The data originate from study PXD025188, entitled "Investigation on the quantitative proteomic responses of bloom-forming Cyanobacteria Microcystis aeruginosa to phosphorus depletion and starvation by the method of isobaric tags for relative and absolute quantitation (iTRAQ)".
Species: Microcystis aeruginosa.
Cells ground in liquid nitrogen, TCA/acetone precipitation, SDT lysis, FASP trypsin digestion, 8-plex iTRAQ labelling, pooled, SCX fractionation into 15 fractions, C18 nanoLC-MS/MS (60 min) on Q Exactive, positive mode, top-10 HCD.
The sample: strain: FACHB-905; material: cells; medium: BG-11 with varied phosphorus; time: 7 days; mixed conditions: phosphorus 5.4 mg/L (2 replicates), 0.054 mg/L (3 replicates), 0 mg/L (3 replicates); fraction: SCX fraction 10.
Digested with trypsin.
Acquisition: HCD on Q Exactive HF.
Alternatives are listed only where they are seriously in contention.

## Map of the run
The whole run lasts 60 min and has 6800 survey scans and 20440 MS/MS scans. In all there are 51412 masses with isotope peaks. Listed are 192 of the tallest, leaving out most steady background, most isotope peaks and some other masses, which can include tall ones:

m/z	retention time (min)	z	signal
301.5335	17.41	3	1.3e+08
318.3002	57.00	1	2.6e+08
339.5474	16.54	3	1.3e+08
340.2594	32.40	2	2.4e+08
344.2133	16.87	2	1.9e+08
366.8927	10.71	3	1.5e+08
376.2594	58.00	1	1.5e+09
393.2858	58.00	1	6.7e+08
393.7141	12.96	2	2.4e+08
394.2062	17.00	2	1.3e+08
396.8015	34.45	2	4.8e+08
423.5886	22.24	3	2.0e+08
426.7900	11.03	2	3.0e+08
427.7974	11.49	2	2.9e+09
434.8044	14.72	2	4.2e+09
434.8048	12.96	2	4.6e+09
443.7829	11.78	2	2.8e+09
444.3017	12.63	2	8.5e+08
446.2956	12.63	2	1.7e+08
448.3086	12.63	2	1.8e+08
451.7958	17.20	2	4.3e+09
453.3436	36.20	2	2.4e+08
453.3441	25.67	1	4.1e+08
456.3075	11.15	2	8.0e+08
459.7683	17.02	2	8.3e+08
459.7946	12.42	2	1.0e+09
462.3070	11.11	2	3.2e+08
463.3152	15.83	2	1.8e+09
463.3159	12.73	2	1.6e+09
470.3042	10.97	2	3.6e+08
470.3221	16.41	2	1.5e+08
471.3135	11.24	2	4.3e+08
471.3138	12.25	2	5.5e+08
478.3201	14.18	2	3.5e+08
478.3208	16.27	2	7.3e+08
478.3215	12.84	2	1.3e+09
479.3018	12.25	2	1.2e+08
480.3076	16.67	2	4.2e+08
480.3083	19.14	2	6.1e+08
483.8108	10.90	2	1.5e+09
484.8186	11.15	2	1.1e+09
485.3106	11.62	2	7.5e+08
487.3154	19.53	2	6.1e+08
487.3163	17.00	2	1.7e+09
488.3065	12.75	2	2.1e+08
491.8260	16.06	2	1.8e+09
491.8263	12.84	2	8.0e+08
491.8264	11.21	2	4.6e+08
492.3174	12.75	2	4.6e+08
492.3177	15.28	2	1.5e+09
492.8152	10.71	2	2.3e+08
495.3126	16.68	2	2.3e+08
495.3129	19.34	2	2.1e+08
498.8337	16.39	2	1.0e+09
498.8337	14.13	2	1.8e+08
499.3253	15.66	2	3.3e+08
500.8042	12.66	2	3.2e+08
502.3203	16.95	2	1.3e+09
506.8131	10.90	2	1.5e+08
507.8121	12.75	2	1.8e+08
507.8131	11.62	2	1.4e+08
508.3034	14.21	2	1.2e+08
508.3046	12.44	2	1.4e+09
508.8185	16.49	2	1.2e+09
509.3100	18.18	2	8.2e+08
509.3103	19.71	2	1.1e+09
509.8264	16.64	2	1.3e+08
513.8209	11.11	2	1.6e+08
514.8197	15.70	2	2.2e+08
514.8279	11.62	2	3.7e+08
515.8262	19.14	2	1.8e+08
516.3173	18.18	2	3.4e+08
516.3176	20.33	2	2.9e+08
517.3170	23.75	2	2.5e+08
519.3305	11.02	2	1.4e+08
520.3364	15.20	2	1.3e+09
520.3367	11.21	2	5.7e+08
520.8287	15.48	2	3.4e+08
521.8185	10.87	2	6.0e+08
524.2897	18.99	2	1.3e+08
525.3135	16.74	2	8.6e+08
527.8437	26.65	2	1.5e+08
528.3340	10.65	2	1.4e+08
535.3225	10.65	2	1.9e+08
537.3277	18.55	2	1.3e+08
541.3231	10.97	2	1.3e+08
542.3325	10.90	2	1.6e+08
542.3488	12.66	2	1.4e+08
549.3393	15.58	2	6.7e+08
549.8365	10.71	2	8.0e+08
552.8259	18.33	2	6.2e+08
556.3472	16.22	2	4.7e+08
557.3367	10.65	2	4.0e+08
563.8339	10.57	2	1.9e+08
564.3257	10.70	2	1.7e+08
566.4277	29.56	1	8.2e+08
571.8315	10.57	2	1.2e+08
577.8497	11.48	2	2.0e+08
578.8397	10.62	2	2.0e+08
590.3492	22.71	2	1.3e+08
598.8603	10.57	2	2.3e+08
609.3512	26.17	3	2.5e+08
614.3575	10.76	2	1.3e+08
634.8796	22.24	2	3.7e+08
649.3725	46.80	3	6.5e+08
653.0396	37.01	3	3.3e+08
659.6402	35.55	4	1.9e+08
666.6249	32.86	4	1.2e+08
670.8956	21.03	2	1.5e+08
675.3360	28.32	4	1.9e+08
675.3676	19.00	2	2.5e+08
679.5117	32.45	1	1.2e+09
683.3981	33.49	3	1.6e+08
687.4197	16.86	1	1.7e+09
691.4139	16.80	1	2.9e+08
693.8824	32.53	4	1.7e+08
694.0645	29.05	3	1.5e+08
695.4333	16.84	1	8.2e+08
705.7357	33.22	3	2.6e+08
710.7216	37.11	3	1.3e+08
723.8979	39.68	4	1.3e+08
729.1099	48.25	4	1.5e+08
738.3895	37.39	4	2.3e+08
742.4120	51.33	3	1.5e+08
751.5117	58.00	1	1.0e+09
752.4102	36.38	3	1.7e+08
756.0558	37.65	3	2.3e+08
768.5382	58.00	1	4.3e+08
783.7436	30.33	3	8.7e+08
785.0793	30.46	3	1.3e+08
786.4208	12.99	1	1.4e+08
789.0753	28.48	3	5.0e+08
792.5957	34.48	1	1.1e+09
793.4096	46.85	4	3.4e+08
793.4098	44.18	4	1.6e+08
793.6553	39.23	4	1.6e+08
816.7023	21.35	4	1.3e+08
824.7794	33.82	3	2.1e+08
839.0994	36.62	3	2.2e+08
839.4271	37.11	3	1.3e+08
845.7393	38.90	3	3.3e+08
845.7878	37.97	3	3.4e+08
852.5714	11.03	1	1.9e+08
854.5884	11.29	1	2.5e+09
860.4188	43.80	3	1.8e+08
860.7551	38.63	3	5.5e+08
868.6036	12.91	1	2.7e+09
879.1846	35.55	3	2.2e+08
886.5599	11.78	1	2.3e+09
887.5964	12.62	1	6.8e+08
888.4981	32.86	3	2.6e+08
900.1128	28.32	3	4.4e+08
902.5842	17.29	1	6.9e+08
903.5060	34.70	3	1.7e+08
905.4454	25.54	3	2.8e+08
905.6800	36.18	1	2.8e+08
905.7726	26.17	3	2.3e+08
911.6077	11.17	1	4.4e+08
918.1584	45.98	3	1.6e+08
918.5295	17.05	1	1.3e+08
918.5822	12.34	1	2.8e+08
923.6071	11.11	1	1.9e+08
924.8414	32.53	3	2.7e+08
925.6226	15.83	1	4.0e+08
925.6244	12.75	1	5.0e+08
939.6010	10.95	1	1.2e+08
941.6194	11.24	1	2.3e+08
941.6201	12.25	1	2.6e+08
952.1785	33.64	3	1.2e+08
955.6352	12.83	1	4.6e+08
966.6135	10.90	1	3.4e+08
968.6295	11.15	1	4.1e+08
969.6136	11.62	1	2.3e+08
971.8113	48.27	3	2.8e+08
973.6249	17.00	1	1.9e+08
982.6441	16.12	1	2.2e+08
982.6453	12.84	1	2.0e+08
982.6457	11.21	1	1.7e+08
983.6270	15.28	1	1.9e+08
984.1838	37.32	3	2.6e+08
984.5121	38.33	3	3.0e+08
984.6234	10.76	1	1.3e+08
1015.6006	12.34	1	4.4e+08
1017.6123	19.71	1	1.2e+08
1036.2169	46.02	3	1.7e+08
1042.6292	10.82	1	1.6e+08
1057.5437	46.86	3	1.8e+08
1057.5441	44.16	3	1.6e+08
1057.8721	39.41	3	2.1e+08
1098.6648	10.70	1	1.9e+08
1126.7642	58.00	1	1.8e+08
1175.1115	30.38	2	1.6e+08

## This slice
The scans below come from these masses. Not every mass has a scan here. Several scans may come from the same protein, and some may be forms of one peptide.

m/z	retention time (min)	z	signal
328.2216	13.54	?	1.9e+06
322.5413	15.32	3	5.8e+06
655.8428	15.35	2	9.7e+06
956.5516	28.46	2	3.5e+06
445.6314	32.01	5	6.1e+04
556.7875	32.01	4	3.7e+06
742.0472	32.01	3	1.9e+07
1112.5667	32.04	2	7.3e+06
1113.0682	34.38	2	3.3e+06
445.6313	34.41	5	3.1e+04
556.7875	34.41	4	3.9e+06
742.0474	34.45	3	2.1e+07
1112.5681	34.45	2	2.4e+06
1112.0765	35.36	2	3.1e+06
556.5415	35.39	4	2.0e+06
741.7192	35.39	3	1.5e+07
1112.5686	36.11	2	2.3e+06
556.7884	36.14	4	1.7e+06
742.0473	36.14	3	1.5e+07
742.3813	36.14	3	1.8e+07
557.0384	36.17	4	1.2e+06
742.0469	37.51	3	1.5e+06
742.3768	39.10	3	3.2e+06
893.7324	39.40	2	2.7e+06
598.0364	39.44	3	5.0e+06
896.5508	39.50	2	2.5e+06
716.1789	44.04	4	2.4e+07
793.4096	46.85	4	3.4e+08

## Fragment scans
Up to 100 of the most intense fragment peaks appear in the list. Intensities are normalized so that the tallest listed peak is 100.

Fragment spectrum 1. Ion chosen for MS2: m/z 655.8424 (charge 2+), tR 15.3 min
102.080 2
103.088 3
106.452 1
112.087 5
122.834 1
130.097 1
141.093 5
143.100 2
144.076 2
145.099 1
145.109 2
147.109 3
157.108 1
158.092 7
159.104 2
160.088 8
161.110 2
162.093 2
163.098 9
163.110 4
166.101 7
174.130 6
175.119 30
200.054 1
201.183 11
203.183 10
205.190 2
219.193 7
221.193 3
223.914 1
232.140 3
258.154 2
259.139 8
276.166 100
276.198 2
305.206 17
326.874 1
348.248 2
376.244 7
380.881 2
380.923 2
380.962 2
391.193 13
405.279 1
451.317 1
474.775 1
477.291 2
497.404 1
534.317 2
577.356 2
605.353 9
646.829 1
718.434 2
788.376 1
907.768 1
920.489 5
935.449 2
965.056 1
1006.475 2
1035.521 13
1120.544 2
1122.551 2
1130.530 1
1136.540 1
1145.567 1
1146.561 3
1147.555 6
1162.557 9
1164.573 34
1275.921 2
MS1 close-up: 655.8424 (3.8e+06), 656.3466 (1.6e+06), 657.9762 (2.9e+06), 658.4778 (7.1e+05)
Peak labels:
y1: 175.12
y2: 276.17
y3: 391.19
y9: 935.45
b1: 376.24
b2: 477.29
b3: 534.32
b4: 605.35
b5: 718.43
b7: 920.49
b8: 1035.52
y1-H2O: 157.11
y1-NH3: 158.09
y2-H2O: 258.15
y2-NH3: 259.14
a1: 348.25
a4: 577.36
parent-H2O++: 646.83
Imm-R-NH3: 112.09
Candidate: [iTRAQ8plex]-ATGAISDDTR
Confidence: 99%

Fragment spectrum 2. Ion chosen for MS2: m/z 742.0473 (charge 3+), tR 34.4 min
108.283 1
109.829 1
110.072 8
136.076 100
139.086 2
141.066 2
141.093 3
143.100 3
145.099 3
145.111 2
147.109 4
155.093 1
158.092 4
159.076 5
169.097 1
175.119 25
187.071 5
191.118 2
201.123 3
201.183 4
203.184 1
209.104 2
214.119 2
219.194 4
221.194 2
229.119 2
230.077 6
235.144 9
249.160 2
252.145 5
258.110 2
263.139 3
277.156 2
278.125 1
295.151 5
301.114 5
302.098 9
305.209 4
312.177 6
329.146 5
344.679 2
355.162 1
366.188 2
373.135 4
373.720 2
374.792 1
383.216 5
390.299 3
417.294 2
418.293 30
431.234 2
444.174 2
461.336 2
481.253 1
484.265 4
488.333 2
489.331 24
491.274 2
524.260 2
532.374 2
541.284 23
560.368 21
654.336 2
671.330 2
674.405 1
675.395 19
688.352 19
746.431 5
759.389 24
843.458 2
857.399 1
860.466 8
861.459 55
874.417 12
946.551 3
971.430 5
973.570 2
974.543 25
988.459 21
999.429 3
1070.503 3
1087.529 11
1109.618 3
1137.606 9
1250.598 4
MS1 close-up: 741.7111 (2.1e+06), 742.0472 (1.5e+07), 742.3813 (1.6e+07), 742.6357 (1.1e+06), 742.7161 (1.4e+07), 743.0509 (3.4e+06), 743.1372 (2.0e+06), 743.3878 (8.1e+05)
Peak labels:
y1: 175.12
y2: 312.18
y3: 383.22
y4: 484.27
y5: 541.28
y6: 688.35
y6++: 344.68
y7: 759.39
y8: 874.42
y9: 988.46
y10: 1087.53
y11: 1250.60
b1: 418.29
b2: 489.33
b3: 560.37
b4: 675.40
b5: 746.43
b6: 861.46
b7: 974.54
b8: 1137.61
y1-NH3: 158.09
y2-NH3: 295.15
y3-NH3: 366.19
y5-NH3: 524.26
y6-NH3: 671.33
y8-NH3: 857.40
y9-NH3: 971.43
y10-NH3: 1070.50
b6-H2O: 843.46
a1: 390.30
a2: 461.34
a3: 532.37
a7: 946.55
a8: 1109.62
GT-H2O internal: 141.07
GT internal: 159.08
AN[Deamidated] internal: 187.07
DL-CO internal: 201.12
AH internal: 209.10
VN internal: 214.12
DL internal: 229.12
ND internal: 230.08
YV-CO internal: 235.14
LY-CO internal: 249.16
AAN[Deamidated] internal: 258.11
YV internal: 263.14
LY internal: 277.16
NDA internal: 301.11
N[Deamidated]AD internal: 302.10
VND internal: 329.15
AN[Deamidated]AD internal: 373.14
Imm-H: 110.07
Imm-Y: 136.08
Candidate: [iTRAQ8plex]-LAAN[Deamidated]ADLYVNDAFGTAHR
Confidence: 99%

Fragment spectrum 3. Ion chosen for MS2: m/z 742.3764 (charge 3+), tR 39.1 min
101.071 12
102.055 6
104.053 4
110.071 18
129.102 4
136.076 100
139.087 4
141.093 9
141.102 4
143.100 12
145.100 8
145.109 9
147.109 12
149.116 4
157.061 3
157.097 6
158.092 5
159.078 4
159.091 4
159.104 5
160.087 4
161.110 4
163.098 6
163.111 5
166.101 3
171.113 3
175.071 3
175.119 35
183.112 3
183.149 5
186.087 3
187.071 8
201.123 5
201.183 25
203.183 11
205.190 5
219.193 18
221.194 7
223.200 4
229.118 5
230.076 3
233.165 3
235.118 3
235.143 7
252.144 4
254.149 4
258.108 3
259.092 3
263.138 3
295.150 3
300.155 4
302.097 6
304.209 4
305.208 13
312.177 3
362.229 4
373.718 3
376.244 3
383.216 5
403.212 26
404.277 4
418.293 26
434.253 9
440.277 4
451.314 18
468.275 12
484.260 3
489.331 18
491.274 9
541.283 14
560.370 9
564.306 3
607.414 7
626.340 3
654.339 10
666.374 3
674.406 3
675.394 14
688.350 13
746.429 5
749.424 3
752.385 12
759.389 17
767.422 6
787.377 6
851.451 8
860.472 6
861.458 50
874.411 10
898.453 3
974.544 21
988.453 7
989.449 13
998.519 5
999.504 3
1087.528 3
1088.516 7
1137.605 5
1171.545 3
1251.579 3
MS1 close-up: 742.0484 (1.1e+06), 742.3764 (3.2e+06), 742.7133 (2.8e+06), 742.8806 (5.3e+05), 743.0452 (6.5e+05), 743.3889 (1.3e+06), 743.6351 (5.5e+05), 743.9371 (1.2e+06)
Against scan 2, this peptide measures about 0.99 Da heavier. Recurring here: scan 2's y1, y2, y3, y4, y5, y6, y7 and y8. Moved by the same mass: that scan's y9 to 989.45, y10 to 1088.52, y11 to 1251.58.
Peak labels:
y1: 175.12
y2: 312.18
y3: 383.22
y4: 484.26
y5: 541.28
y6: 688.35
y7: 759.39
y8: 874.41
y9: 989.45
y10: 1088.52
y11: 1251.58
b1: 418.29
b2: 489.33
b3: 560.37
b4: 675.39
b5: 746.43
b6: 861.46
b7: 974.54
b8: 1137.61
y1-NH3: 158.09
y2-NH3: 295.15
AN[Deamidated] internal: 187.07
DL-CO internal: 201.12
DL internal: 229.12
YV-CO internal: 235.14
AAN[Deamidated] internal: 258.11
YV internal: 263.14
ADL internal: 300.16
N[Deamidated]AD internal: 302.10
Imm-H: 110.07
Imm-Y: 136.08
Candidate: [iTRAQ8plex]-LAAN[Deamidated]ADLYVN[Deamidated]DAFGTAHR
Confidence: 95%
Also possible: [iTRAQ8plex]-LAAN[Deamidated]ADLYVNDAFGTAHR as its M+1 isotope (confidence 5%)

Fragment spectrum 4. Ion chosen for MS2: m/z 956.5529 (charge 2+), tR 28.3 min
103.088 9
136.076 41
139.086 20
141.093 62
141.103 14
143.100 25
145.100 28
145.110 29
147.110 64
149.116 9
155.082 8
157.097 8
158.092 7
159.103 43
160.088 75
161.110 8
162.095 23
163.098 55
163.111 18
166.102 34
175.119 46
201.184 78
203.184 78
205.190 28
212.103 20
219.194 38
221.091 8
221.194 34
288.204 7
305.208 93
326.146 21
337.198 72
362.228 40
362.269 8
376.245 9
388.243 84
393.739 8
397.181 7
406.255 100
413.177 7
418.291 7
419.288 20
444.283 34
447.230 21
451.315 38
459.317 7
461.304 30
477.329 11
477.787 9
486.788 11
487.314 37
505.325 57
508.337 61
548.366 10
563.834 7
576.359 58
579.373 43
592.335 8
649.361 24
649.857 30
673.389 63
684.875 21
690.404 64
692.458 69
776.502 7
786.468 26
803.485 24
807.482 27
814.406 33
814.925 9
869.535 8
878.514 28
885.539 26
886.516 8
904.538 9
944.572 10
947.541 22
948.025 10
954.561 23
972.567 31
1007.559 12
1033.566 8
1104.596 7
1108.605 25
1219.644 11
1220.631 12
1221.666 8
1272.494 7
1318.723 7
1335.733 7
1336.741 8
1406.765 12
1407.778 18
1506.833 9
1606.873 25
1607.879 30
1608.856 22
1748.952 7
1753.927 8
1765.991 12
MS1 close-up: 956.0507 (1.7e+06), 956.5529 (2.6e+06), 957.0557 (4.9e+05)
Peak labels:
y1: 451.32
y2: 508.34
y3: 579.37
y4: 692.46
y5: 807.48
y6: 878.51
y7: 1007.56
y8: 1108.61
y10: 1335.73
y11: 1406.77
b1: 406.26
b2: 505.33
b3: 576.36
b4: 690.40
b5: 803.49
b6: 904.54
b7: 1033.57
b9: 1219.64
b2-H2O: 487.31
b5-NH3: 786.47
b6-H2O: 886.52
a2: 477.33
a3: 548.37
parent-NH3++: 947.54
intact tag: 305.21
y10 isotope: 1336.74
y11 isotope: 1407.78
Candidate: [iTRAQ8plex]-TVANLTEADLAGK[iTRAQ8plex] as its M+1 isotope
Confidence: 99%

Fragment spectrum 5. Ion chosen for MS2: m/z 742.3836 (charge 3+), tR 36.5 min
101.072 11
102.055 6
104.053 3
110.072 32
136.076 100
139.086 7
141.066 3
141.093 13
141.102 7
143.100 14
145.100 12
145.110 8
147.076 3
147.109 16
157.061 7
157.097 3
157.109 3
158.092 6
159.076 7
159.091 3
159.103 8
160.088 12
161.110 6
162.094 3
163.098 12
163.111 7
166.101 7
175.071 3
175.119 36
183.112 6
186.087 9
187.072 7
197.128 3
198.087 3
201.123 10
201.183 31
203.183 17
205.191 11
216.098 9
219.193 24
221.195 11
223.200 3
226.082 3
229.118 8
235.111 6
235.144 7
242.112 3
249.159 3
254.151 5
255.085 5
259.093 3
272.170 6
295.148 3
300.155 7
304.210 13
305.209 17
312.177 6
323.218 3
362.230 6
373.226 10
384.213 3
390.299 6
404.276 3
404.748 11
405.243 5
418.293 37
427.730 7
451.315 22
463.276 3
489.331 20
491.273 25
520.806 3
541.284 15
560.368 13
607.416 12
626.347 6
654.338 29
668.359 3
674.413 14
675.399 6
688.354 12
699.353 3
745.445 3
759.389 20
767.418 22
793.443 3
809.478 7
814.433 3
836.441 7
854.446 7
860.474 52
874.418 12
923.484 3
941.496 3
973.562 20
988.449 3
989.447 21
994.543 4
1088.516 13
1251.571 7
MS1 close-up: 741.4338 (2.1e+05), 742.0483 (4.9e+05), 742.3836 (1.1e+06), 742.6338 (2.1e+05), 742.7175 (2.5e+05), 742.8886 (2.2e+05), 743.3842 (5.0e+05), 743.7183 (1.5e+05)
Peak labels:
y1: 175.12
y2: 312.18
y5: 541.28
y6: 688.35
y7: 759.39
y8: 874.42
y9: 989.45
y10: 1088.52
y11: 1251.57
b1: 418.29
b2: 489.33
b3: 560.37
b4: 674.41
b5: 745.45
b6: 860.47
b7: 973.56
y1-H2O: 157.11
y1-NH3: 158.09
y2-NH3: 295.15
a1: 390.30
GT-H2O internal: 141.07
GT internal: 159.08
AN internal: 186.09
AD internal: 187.07
DL-CO internal: 201.12
DL internal: 229.12
ADL internal: 300.16
Imm-H: 110.07
Imm-Y: 136.08
Candidate: [iTRAQ8plex]-LAANADLYVN[Deamidated]DAFGTAHR as its M+1 isotope
Confidence: 90%

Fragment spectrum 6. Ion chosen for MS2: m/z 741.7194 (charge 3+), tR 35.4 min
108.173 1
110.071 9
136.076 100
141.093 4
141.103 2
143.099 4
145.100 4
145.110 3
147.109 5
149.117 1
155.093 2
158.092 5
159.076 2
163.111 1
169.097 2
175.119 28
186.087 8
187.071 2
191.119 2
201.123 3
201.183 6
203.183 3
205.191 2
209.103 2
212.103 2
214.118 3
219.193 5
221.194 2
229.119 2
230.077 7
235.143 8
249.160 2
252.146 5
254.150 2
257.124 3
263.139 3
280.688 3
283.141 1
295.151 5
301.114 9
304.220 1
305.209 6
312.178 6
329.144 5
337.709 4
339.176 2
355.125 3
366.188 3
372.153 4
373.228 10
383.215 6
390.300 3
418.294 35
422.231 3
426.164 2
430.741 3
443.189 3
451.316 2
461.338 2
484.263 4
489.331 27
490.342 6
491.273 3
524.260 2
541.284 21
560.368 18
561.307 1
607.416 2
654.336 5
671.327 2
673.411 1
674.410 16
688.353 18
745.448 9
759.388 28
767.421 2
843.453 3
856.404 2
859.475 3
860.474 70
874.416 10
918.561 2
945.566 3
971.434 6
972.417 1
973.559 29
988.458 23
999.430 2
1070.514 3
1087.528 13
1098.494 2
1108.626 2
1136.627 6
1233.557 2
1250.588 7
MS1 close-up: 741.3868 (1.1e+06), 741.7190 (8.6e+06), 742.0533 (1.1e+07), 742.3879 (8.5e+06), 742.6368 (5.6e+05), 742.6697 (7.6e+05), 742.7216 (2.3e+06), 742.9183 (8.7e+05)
Compared with scan 2, this peptide measures about 0.98 Da lighter. Shared peaks include scan 2's y4, y5, y6, y7, y8, y9, y10 and y11. Shifted by that mass: scan 2's b4 to 674.41, b5 to 745.45, b6 to 860.47, b7 to 973.56, b8 to 1136.63.
Peak labels:
y1: 175.12
y2: 312.18
y3: 383.22
y4: 484.26
y5: 541.28
y6: 688.35
y7: 759.39
y8: 874.42
y9: 988.46
y10: 1087.53
y11: 1250.59
b1: 418.29
b2: 489.33
b3: 560.37
b4: 674.41
b5: 745.45
b6: 860.47
b7: 973.56
b8: 1136.63
y1-NH3: 158.09
y2-NH3: 295.15
y3-NH3: 366.19
y5-NH3: 524.26
y6-NH3: 671.33
y8-H2O: 856.40
y9-NH3: 971.43
y11-NH3: 1233.56
b6-NH3: 843.45
a1: 390.30
a2: 461.34
a7: 945.57
a8: 1108.63
GT internal: 159.08
AN internal: 186.09
AD internal: 187.07
DL-CO internal: 201.12
AH internal: 209.10
VN internal: 214.12
DL internal: 229.12
ND internal: 230.08
YV-CO internal: 235.14
AAN internal: 257.12
YV internal: 263.14
NAD internal: 301.11
VND internal: 329.14
ANAD internal: 372.15
Imm-H: 110.07
Imm-Y: 136.08
Candidate: [iTRAQ8plex]-LAANADLYVNDAFGTAHR
Confidence: 99%

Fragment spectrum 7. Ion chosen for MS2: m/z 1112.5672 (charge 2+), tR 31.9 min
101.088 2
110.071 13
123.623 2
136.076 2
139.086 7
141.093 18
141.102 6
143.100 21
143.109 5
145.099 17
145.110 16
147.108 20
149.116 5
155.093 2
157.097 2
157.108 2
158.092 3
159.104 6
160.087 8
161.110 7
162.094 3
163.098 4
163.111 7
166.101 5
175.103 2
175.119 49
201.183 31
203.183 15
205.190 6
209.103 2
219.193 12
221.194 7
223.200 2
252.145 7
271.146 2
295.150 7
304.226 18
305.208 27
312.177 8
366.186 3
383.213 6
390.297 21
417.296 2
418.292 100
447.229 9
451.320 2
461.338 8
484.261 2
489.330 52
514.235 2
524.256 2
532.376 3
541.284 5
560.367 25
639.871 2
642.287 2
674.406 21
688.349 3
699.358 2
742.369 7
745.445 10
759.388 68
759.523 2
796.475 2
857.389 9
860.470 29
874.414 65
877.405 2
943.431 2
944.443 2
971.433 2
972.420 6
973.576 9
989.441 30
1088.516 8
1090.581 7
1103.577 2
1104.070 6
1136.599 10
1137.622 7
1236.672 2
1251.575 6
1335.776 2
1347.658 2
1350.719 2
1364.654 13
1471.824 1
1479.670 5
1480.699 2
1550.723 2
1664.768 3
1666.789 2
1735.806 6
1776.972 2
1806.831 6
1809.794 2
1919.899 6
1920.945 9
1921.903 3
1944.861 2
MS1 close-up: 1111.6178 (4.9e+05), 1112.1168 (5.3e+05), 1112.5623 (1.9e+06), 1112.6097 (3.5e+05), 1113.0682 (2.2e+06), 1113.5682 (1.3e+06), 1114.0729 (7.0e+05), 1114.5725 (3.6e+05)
The same neutral mass as scan 2, at another charge, but 3 min earlier. A modification may sit on another residue here, which would move the fragments between the two sites. Shared peaks include that scan's y1, y2, y3, y4, y5, y6, y7 and y8.
Peak labels:
y1: 175.12
y2: 312.18
y3: 383.21
y4: 484.26
y5: 541.28
y6: 688.35
y7: 759.39
y8: 874.41
y9: 989.44
y10: 1088.52
y11: 1251.58
y12: 1364.65
y13: 1479.67
y14: 1550.72
y15: 1664.77
y16: 1735.81
y17: 1806.83
b1: 418.29
b2: 489.33
b3: 560.37
b4: 674.41
b5: 745.45
b6: 860.47
b10: 1350.72
y1-H2O: 157.11
y1-NH3: 158.09
y2-NH3: 295.15
y3-NH3: 366.19
y5-NH3: 524.26
y7-NH3: 742.37
y8-NH3: 857.39
y9-H2O: 971.43
y9-NH3: 972.42
a1: 390.30
a2: 461.34
a3: 532.38
AH internal: 209.10
Imm-H: 110.07
Imm-Y: 136.08
Candidate: [iTRAQ8plex]-LAANADLYVN[Deamidated]DAFGTAHR
Confidence: 99%

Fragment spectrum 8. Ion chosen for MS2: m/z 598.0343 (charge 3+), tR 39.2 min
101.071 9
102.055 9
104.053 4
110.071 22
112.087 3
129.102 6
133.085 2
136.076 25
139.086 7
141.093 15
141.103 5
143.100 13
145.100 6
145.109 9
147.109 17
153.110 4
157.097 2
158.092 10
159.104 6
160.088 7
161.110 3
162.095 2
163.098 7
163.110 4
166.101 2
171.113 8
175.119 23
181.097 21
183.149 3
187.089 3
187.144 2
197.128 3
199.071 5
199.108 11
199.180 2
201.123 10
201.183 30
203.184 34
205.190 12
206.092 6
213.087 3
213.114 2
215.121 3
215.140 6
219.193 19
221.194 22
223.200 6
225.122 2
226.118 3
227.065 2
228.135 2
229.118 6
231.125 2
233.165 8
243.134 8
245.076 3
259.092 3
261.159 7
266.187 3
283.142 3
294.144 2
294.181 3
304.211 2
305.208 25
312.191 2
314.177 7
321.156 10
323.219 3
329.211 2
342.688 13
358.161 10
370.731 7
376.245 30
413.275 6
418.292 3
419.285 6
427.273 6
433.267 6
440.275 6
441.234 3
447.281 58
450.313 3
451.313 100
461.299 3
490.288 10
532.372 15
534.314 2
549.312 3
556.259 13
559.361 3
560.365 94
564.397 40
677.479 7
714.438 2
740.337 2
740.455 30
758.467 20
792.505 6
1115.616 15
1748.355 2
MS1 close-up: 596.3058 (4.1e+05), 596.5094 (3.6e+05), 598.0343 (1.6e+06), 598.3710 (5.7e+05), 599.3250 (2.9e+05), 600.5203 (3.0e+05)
Peak labels:
y1: 451.31
y2: 564.40
y3: 677.48
y4: 792.51
b1: 376.25
b2: 447.28
b3: 560.37
b5: 758.47
b8: 1115.62
b5-H2O: 740.46
a2: 419.29
a3: 532.37
LPT-H2O internal: 294.18
LPT internal: 312.19
PTIED internal: 556.26
Imm-E: 102.06
intact tag: 305.21
Candidate: [iTRAQ8plex]-AALPTIEDLIK[iTRAQ8plex]
Confidence: 99%

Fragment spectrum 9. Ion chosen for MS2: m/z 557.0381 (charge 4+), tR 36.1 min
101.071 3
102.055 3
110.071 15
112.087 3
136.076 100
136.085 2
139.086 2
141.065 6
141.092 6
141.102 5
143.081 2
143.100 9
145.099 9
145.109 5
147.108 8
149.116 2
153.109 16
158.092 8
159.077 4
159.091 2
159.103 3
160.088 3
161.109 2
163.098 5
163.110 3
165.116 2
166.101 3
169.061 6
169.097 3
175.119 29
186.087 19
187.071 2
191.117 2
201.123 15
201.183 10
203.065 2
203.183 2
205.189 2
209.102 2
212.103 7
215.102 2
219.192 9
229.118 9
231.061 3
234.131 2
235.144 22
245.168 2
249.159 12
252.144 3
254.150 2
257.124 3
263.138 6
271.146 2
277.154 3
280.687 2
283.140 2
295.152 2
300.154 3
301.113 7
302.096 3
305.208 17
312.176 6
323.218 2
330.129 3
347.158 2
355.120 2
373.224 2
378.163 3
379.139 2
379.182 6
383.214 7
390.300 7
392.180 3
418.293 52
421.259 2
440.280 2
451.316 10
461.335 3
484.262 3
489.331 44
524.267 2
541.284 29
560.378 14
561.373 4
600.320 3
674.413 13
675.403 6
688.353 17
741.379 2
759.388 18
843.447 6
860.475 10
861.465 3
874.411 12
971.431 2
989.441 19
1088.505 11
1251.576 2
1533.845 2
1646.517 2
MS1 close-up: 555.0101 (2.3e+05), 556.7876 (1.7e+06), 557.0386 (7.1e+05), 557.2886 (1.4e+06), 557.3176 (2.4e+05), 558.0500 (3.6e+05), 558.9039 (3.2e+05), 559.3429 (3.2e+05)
Peak labels:
y1: 175.12
y2: 312.18
y3: 383.21
y4: 484.26
y5: 541.28
y5++: 271.15
y6: 688.35
y7: 759.39
y8: 874.41
y9: 989.44
y10: 1088.51
y11: 1251.58
b1: 418.29
b2: 489.33
b3: 560.38
b4: 674.41
b6: 860.48
y1-NH3: 158.09
y2-NH3: 295.15
y7-H2O: 741.38
y9-H2O: 971.43
b6-NH3: 843.45
a1: 390.30
a2: 461.34
GT-H2O internal: 141.07
AA internal: 143.08
GT internal: 159.08
AN internal: 186.09
AD internal: 187.07
DL-CO internal: 201.12
N[Deamidated]D-CO internal: 203.07
AH internal: 209.10
VN[Deamidated] internal: 215.10
DL internal: 229.12
N[Deamidated]D internal: 231.06
YV-CO internal: 235.14
LY-CO internal: 249.16
AAN internal: 257.12
YV internal: 263.14
LY internal: 277.15
ADL internal: 300.15
NAD internal: 301.11
N[Deamidated]DA internal: 302.10
VN[Deamidated]D internal: 330.13
YVN[Deamidated] internal: 378.16
DLY internal: 392.18
Imm-H: 110.07
Imm-R-NH3: 112.09
Imm-Y: 136.08
Candidate: [iTRAQ8plex]-LAANADLYVN[Deamidated]DAFGTAHR as its M+1 isotope
Confidence: 90%

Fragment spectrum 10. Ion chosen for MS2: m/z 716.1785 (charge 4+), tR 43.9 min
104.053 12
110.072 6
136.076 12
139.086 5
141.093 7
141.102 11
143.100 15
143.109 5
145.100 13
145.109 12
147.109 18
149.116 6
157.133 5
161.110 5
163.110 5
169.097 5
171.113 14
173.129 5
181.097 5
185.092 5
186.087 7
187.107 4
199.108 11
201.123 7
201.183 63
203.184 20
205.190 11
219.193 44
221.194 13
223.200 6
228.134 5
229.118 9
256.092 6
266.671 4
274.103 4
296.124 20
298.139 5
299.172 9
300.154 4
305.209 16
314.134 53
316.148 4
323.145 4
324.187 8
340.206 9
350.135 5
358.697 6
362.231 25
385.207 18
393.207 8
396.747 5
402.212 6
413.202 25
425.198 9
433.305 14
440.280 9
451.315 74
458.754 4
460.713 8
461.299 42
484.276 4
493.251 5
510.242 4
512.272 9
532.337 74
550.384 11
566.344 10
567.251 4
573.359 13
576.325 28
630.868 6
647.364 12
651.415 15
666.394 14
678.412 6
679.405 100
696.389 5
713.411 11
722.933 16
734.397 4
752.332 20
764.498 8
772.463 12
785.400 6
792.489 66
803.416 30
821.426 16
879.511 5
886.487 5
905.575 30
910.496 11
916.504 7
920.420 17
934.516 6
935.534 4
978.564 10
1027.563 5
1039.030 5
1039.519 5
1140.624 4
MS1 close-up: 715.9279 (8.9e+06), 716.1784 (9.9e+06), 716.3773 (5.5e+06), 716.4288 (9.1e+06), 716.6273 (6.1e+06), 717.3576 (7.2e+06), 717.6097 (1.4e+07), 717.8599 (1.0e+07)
Peak labels:
y1: 451.32
y2: 566.34
y3: 713.41
y4++: 573.36
y5++: 630.87
y6++: 666.39
y7++: 722.93
y8++: 772.46
y10++: 879.51
y12++: 978.56
y1-H2O: 433.31
y3-NH3: 696.39
intact tag: 305.21
Candidate: [iTRAQ8plex]-VEFLLPTDVVLADK[iTRAQ8plex]FDK[iTRAQ8plex]
Confidence: 90%

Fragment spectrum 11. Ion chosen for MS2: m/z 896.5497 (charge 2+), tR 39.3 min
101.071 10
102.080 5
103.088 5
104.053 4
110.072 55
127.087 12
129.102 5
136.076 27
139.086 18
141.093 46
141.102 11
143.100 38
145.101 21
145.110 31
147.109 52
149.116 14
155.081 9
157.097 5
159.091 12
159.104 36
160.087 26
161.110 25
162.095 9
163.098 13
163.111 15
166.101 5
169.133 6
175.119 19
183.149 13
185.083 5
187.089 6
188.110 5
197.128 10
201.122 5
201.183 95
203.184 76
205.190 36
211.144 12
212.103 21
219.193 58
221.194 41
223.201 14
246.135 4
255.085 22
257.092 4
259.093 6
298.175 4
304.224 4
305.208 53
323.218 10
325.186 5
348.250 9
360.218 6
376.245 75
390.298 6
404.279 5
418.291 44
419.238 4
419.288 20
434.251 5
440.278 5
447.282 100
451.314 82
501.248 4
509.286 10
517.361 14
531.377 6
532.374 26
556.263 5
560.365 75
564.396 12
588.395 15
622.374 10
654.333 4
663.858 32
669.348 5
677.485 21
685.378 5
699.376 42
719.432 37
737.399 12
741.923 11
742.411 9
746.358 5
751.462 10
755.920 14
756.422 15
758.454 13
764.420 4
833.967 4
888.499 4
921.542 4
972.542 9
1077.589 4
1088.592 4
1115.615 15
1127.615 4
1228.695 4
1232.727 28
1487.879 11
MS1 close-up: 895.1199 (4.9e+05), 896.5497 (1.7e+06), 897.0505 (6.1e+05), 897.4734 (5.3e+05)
The same neutral mass as scan 8, at another charge and at about the same time. Shared peaks include that scan's b1, b2, b3, b8, y1, y2 and y3.
Peak labels:
y1: 451.31
y2: 564.40
y3: 677.49
y5: 921.54
y8: 1232.73
b1: 376.25
b2: 447.28
b3: 560.37
b8: 1115.62
b9: 1228.70
a1: 348.25
a2: 419.29
a3: 532.37
intact tag: 305.21
Candidate: [iTRAQ8plex]-AALPTIEDLIK[iTRAQ8plex]
Confidence: 99%

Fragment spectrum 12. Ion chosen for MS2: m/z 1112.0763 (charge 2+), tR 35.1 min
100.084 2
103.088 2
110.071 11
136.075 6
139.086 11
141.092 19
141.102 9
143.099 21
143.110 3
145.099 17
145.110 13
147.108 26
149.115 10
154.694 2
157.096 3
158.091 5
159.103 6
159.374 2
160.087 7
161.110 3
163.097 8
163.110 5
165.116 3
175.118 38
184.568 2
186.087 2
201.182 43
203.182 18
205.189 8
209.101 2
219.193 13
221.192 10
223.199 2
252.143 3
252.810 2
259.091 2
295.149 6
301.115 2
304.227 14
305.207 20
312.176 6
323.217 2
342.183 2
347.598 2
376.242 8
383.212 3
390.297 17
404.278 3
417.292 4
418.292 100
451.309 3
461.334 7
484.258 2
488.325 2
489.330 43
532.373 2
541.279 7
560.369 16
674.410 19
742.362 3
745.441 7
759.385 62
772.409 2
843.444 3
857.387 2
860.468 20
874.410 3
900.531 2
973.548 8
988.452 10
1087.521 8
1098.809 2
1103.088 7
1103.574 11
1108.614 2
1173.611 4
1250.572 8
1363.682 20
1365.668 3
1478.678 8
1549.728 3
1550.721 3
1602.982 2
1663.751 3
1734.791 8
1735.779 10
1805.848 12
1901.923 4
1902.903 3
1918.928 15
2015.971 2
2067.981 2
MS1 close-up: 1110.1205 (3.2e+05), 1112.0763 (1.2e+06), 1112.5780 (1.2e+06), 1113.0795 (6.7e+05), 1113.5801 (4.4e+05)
Same neutral mass as scan 6, in a different charge state and at about the same time. Recurring here: that scan's y3, y4, y5, y7, y8, y9, y10 and y11.
Peak labels:
y1: 175.12
y2: 312.18
y3: 383.21
y4: 484.26
y5: 541.28
y7: 759.39
y8: 874.41
y9: 988.45
y10: 1087.52
y11: 1250.57
y12: 1363.68
y13: 1478.68
y14: 1549.73
y15: 1663.75
y16: 1734.79
y17: 1805.85
b1: 418.29
b2: 489.33
b3: 560.37
b4: 674.41
b5: 745.44
b6: 860.47
b7: 973.55
y1-NH3: 158.09
y2-NH3: 295.15
y7-NH3: 742.36
y8-NH3: 857.39
b6-NH3: 843.44
a1: 390.30
a2: 461.33
a3: 532.37
AN internal: 186.09
AH internal: 209.10
Imm-H: 110.07
Imm-Y: 136.08
y14 isotope: 1550.72
Candidate: [iTRAQ8plex]-LAANADLYVNDAFGTAHR
Confidence: 99%

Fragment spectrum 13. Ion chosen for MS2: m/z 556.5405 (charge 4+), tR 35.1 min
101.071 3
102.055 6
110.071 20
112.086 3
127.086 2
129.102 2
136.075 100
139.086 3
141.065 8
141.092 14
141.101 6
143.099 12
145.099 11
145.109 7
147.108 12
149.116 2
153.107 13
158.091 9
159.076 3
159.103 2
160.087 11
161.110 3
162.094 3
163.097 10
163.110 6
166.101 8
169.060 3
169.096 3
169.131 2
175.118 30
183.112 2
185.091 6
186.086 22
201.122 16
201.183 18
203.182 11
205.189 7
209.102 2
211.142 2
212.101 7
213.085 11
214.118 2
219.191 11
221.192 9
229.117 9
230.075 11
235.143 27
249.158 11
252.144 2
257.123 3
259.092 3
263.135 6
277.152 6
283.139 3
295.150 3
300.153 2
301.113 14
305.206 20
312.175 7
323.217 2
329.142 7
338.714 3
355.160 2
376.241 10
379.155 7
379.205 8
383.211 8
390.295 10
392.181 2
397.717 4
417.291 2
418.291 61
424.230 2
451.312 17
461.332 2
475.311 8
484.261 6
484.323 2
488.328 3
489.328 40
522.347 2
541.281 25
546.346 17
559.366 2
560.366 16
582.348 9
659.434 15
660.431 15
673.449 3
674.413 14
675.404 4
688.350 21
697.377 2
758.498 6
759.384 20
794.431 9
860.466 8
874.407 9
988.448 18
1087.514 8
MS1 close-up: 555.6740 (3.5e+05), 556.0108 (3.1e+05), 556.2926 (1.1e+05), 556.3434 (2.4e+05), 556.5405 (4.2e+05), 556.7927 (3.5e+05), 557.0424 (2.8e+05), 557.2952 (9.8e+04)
Same neutral mass as scan 6, at another charge and at about the same time. The peaks in common include that scan's y3, y4, y5, y6, y7, y8, y9 and y10.
Peak labels:
y1: 175.12
y2: 312.18
y3: 383.21
y4: 484.26
y4+++: 162.09
y5: 541.28
y6: 688.35
y7: 759.38
y8: 874.41
y9: 988.45
y10: 1087.51
b1: 418.29
b2: 489.33
b3: 560.37
b4: 674.41
b6: 860.47
y1-NH3: 158.09
y2-NH3: 295.15
a1: 390.30
a2: 461.33
GT-H2O internal: 141.07
GT internal: 159.08
AN internal: 186.09
DL-CO internal: 201.12
AH internal: 209.10
VN internal: 214.12
DL internal: 229.12
ND internal: 230.08
YV-CO internal: 235.14
LY-CO internal: 249.16
AAN internal: 257.12
YV internal: 263.14
LY internal: 277.15
ADL internal: 300.15
NAD internal: 301.11
VND internal: 329.14
Imm-H: 110.07
Imm-R-NH3: 112.09
Imm-Y: 136.08
Candidate: [iTRAQ8plex]-LAANADLYVNDAFGTAHR
Confidence: 99%

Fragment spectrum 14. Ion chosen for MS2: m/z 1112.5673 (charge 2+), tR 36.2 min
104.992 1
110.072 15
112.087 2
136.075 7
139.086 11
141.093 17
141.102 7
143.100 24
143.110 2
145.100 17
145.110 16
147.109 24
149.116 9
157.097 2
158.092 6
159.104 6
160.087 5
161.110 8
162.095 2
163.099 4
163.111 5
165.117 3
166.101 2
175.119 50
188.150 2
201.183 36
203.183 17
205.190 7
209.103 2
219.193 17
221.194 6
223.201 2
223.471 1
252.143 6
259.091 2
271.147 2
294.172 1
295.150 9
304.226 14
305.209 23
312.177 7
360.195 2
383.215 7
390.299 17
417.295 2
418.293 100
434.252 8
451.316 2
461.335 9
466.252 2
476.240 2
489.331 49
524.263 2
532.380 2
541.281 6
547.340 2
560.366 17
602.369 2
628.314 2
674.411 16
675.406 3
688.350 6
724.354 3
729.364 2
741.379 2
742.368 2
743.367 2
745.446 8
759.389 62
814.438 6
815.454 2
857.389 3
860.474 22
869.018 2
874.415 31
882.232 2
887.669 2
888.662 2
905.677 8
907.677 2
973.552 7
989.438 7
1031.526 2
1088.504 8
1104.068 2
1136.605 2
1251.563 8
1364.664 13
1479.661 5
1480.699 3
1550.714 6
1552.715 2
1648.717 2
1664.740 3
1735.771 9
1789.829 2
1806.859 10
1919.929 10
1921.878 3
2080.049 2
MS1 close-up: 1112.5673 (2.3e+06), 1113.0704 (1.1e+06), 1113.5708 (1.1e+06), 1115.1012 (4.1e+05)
The same neutral mass as scan 2, in a different charge state, but 2 min later. A modification may sit on another residue here, which would move the fragments between the two sites. The peaks in common include that scan's b3, y1, y2, y3, y5, y6, y7 and y8.
Peak labels:
y1: 175.12
y2: 312.18
y3: 383.22
y5: 541.28
y6: 688.35
y7: 759.39
y8: 874.42
y9: 989.44
y10: 1088.50
y11: 1251.56
y12: 1364.66
y13: 1479.66
y14: 1550.71
y15: 1664.74
y16: 1735.77
y17: 1806.86
b1: 418.29
b2: 489.33
b3: 560.37
b4: 674.41
b5: 745.45
b6: 860.47
b7: 973.55
b8: 1136.61
y1-NH3: 158.09
y2-NH3: 295.15
y4-H2O: 466.25
y5-NH3: 524.26
y7-H2O: 741.38
y7-NH3: 742.37
y8-NH3: 857.39
y17-NH3: 1789.83
a1: 390.30
a2: 461.34
a3: 532.38
parent-NH3++: 1104.07
AH internal: 209.10
Imm-H: 110.07
Imm-R-NH3: 112.09
Imm-Y: 136.08
intact tag: 305.21
Candidate: [iTRAQ8plex]-LAANADLYVN[Deamidated]DAFGTAHR
Confidence: 99%

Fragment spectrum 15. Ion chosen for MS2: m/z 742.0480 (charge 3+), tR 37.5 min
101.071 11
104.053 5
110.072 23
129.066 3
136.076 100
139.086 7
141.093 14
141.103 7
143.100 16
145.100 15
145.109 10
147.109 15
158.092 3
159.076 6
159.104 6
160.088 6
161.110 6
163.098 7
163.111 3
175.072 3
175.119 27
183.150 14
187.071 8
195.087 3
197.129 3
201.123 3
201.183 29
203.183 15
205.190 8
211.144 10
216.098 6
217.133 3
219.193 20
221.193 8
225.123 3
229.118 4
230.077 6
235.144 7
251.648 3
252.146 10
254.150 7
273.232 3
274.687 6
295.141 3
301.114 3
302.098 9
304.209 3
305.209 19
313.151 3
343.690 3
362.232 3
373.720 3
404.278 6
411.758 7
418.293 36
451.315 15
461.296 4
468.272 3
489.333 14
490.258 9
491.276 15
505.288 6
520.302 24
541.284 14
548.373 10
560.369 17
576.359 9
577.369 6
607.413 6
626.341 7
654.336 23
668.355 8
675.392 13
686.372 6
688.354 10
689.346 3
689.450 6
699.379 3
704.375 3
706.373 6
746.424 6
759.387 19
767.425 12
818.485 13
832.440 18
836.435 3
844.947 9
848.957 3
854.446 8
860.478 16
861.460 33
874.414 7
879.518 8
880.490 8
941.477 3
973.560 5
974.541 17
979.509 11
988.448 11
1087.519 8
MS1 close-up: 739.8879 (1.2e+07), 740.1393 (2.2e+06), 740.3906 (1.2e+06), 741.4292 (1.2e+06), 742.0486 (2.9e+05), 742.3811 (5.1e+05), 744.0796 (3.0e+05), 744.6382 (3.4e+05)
The same precursor as scan 2, but 3 min later. Shared peaks include that scan's b7, y1, y5, y6, y7, y8, y9 and y10.
Peak labels:
y1: 175.12
y5: 541.28
y6: 688.35
y7: 759.39
y8: 874.41
y9: 988.45
y10: 1087.52
b1: 418.29
b2: 489.33
b3: 560.37
b4: 675.39
b5: 746.42
b6: 861.46
b7: 974.54
y1-NH3: 158.09
NDA internal: 301.11
N[Deamidated]AD internal: 302.10
Imm-H: 110.07
Imm-Y: 136.08
intact tag: 305.21
Candidate: [iTRAQ8plex]-LAAN[Deamidated]ADLYVNDAFGTAHR
Confidence: 99%

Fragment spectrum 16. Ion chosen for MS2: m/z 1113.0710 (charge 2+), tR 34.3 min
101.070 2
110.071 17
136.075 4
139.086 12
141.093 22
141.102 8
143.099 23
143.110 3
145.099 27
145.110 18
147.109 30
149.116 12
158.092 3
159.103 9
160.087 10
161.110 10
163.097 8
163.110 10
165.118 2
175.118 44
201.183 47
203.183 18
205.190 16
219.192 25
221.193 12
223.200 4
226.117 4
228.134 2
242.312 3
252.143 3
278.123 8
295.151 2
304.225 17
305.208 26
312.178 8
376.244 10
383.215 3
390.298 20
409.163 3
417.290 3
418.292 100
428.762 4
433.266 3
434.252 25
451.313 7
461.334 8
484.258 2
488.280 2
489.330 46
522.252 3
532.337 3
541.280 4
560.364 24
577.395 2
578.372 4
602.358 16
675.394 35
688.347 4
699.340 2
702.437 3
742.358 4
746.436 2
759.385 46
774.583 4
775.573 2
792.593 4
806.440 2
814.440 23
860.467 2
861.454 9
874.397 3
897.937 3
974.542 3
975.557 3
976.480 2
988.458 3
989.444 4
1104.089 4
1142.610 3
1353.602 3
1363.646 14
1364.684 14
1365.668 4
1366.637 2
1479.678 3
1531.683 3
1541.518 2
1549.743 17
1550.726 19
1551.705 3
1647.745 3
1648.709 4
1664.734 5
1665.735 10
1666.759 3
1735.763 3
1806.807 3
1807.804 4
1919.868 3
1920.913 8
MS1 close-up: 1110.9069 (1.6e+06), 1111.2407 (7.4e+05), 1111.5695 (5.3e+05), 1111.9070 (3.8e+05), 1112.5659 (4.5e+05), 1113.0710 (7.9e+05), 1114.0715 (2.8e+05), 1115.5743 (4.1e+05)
Peak labels:
y1: 175.12
y2: 312.18
y3: 383.22
y4: 484.26
y5: 541.28
y6: 688.35
y7: 759.39
y8: 874.40
y9: 988.46
y12: 1363.65
y14: 1549.74
y15: 1664.73
y16: 1735.76
y17: 1806.81
b1: 418.29
b2: 489.33
b3: 560.36
b4: 675.39
b5: 746.44
b6: 861.45
b7: 974.54
y1-NH3: 158.09
y2-NH3: 295.15
y7-NH3: 742.36
y15-NH3: 1647.75
a1: 390.30
a2: 461.33
Imm-H: 110.07
Imm-Y: 136.08
intact tag: 305.21
y15 isotope: 1665.74
y17 isotope: 1807.80
Candidate: [iTRAQ8plex]-LAAN[Deamidated]ADLYVNDAFGTAHR as its M+1 isotope
Confidence: 70%
Also possible: [iTRAQ8plex]-LAAN[Deamidated]ADLYVN[Deamidated]DAFGTAHR (confidence 20%)

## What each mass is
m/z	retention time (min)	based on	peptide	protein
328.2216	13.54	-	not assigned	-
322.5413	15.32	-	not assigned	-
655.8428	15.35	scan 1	[iTRAQ8plex]-ATGAISDDTR	pgk
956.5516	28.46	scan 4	[iTRAQ8plex]-TVANLTEADLAGK[iTRAQ8plex] as its M+1 isotope	pgk
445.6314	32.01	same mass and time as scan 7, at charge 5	[iTRAQ8plex]-LAANADLYVN[Deamidated]DAFGTAHR	pgk
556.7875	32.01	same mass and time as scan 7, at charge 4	[iTRAQ8plex]-LAANADLYVN[Deamidated]DAFGTAHR	pgk
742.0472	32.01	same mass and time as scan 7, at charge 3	[iTRAQ8plex]-LAANADLYVN[Deamidated]DAFGTAHR	pgk
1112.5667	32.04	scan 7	[iTRAQ8plex]-LAANADLYVN[Deamidated]DAFGTAHR	pgk
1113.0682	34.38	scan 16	[iTRAQ8plex]-LAAN[Deamidated]ADLYVNDAFGTAHR as its M+1 isotope (uncertain)	pgk
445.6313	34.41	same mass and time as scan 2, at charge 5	[iTRAQ8plex]-LAAN[Deamidated]ADLYVNDAFGTAHR	pgk
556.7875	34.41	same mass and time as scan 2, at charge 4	[iTRAQ8plex]-LAAN[Deamidated]ADLYVNDAFGTAHR	pgk
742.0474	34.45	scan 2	[iTRAQ8plex]-LAAN[Deamidated]ADLYVNDAFGTAHR	pgk
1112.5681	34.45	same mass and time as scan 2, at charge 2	[iTRAQ8plex]-LAAN[Deamidated]ADLYVNDAFGTAHR	pgk
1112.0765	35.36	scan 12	[iTRAQ8plex]-LAANADLYVNDAFGTAHR	pgk
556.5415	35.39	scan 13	[iTRAQ8plex]-LAANADLYVNDAFGTAHR	pgk
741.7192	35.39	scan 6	[iTRAQ8plex]-LAANADLYVNDAFGTAHR	pgk
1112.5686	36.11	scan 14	[iTRAQ8plex]-LAANADLYVN[Deamidated]DAFGTAHR	pgk
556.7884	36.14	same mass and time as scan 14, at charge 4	[iTRAQ8plex]-LAANADLYVN[Deamidated]DAFGTAHR	pgk
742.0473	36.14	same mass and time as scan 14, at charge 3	[iTRAQ8plex]-LAANADLYVN[Deamidated]DAFGTAHR	pgk
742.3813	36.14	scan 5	[iTRAQ8plex]-LAANADLYVN[Deamidated]DAFGTAHR as its M+1 isotope	pgk
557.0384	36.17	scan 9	[iTRAQ8plex]-LAANADLYVN[Deamidated]DAFGTAHR as its M+1 isotope	pgk
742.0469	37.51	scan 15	[iTRAQ8plex]-LAAN[Deamidated]ADLYVNDAFGTAHR	pgk
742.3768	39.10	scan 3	[iTRAQ8plex]-LAAN[Deamidated]ADLYVN[Deamidated]DAFGTAHR	pgk
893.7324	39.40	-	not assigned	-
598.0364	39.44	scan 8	[iTRAQ8plex]-AALPTIEDLIK[iTRAQ8plex]	pgk
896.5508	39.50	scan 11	[iTRAQ8plex]-AALPTIEDLIK[iTRAQ8plex]	pgk
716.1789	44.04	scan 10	[iTRAQ8plex]-VEFLLPTDVVLADK[iTRAQ8plex]FDK[iTRAQ8plex]	pgk
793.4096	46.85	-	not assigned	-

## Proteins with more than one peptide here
- Scans 1, 2, 3, 4, 5, 6, 7, 8, 9, 10, 11, 12, 13, 14, 15 and 16: 5 peptides of Phosphoglycerate kinase (pgk, B0JT86). These scans cover residues 5-17, 32-41, 44-54, 139-156 and 264-280 of its 402 residues.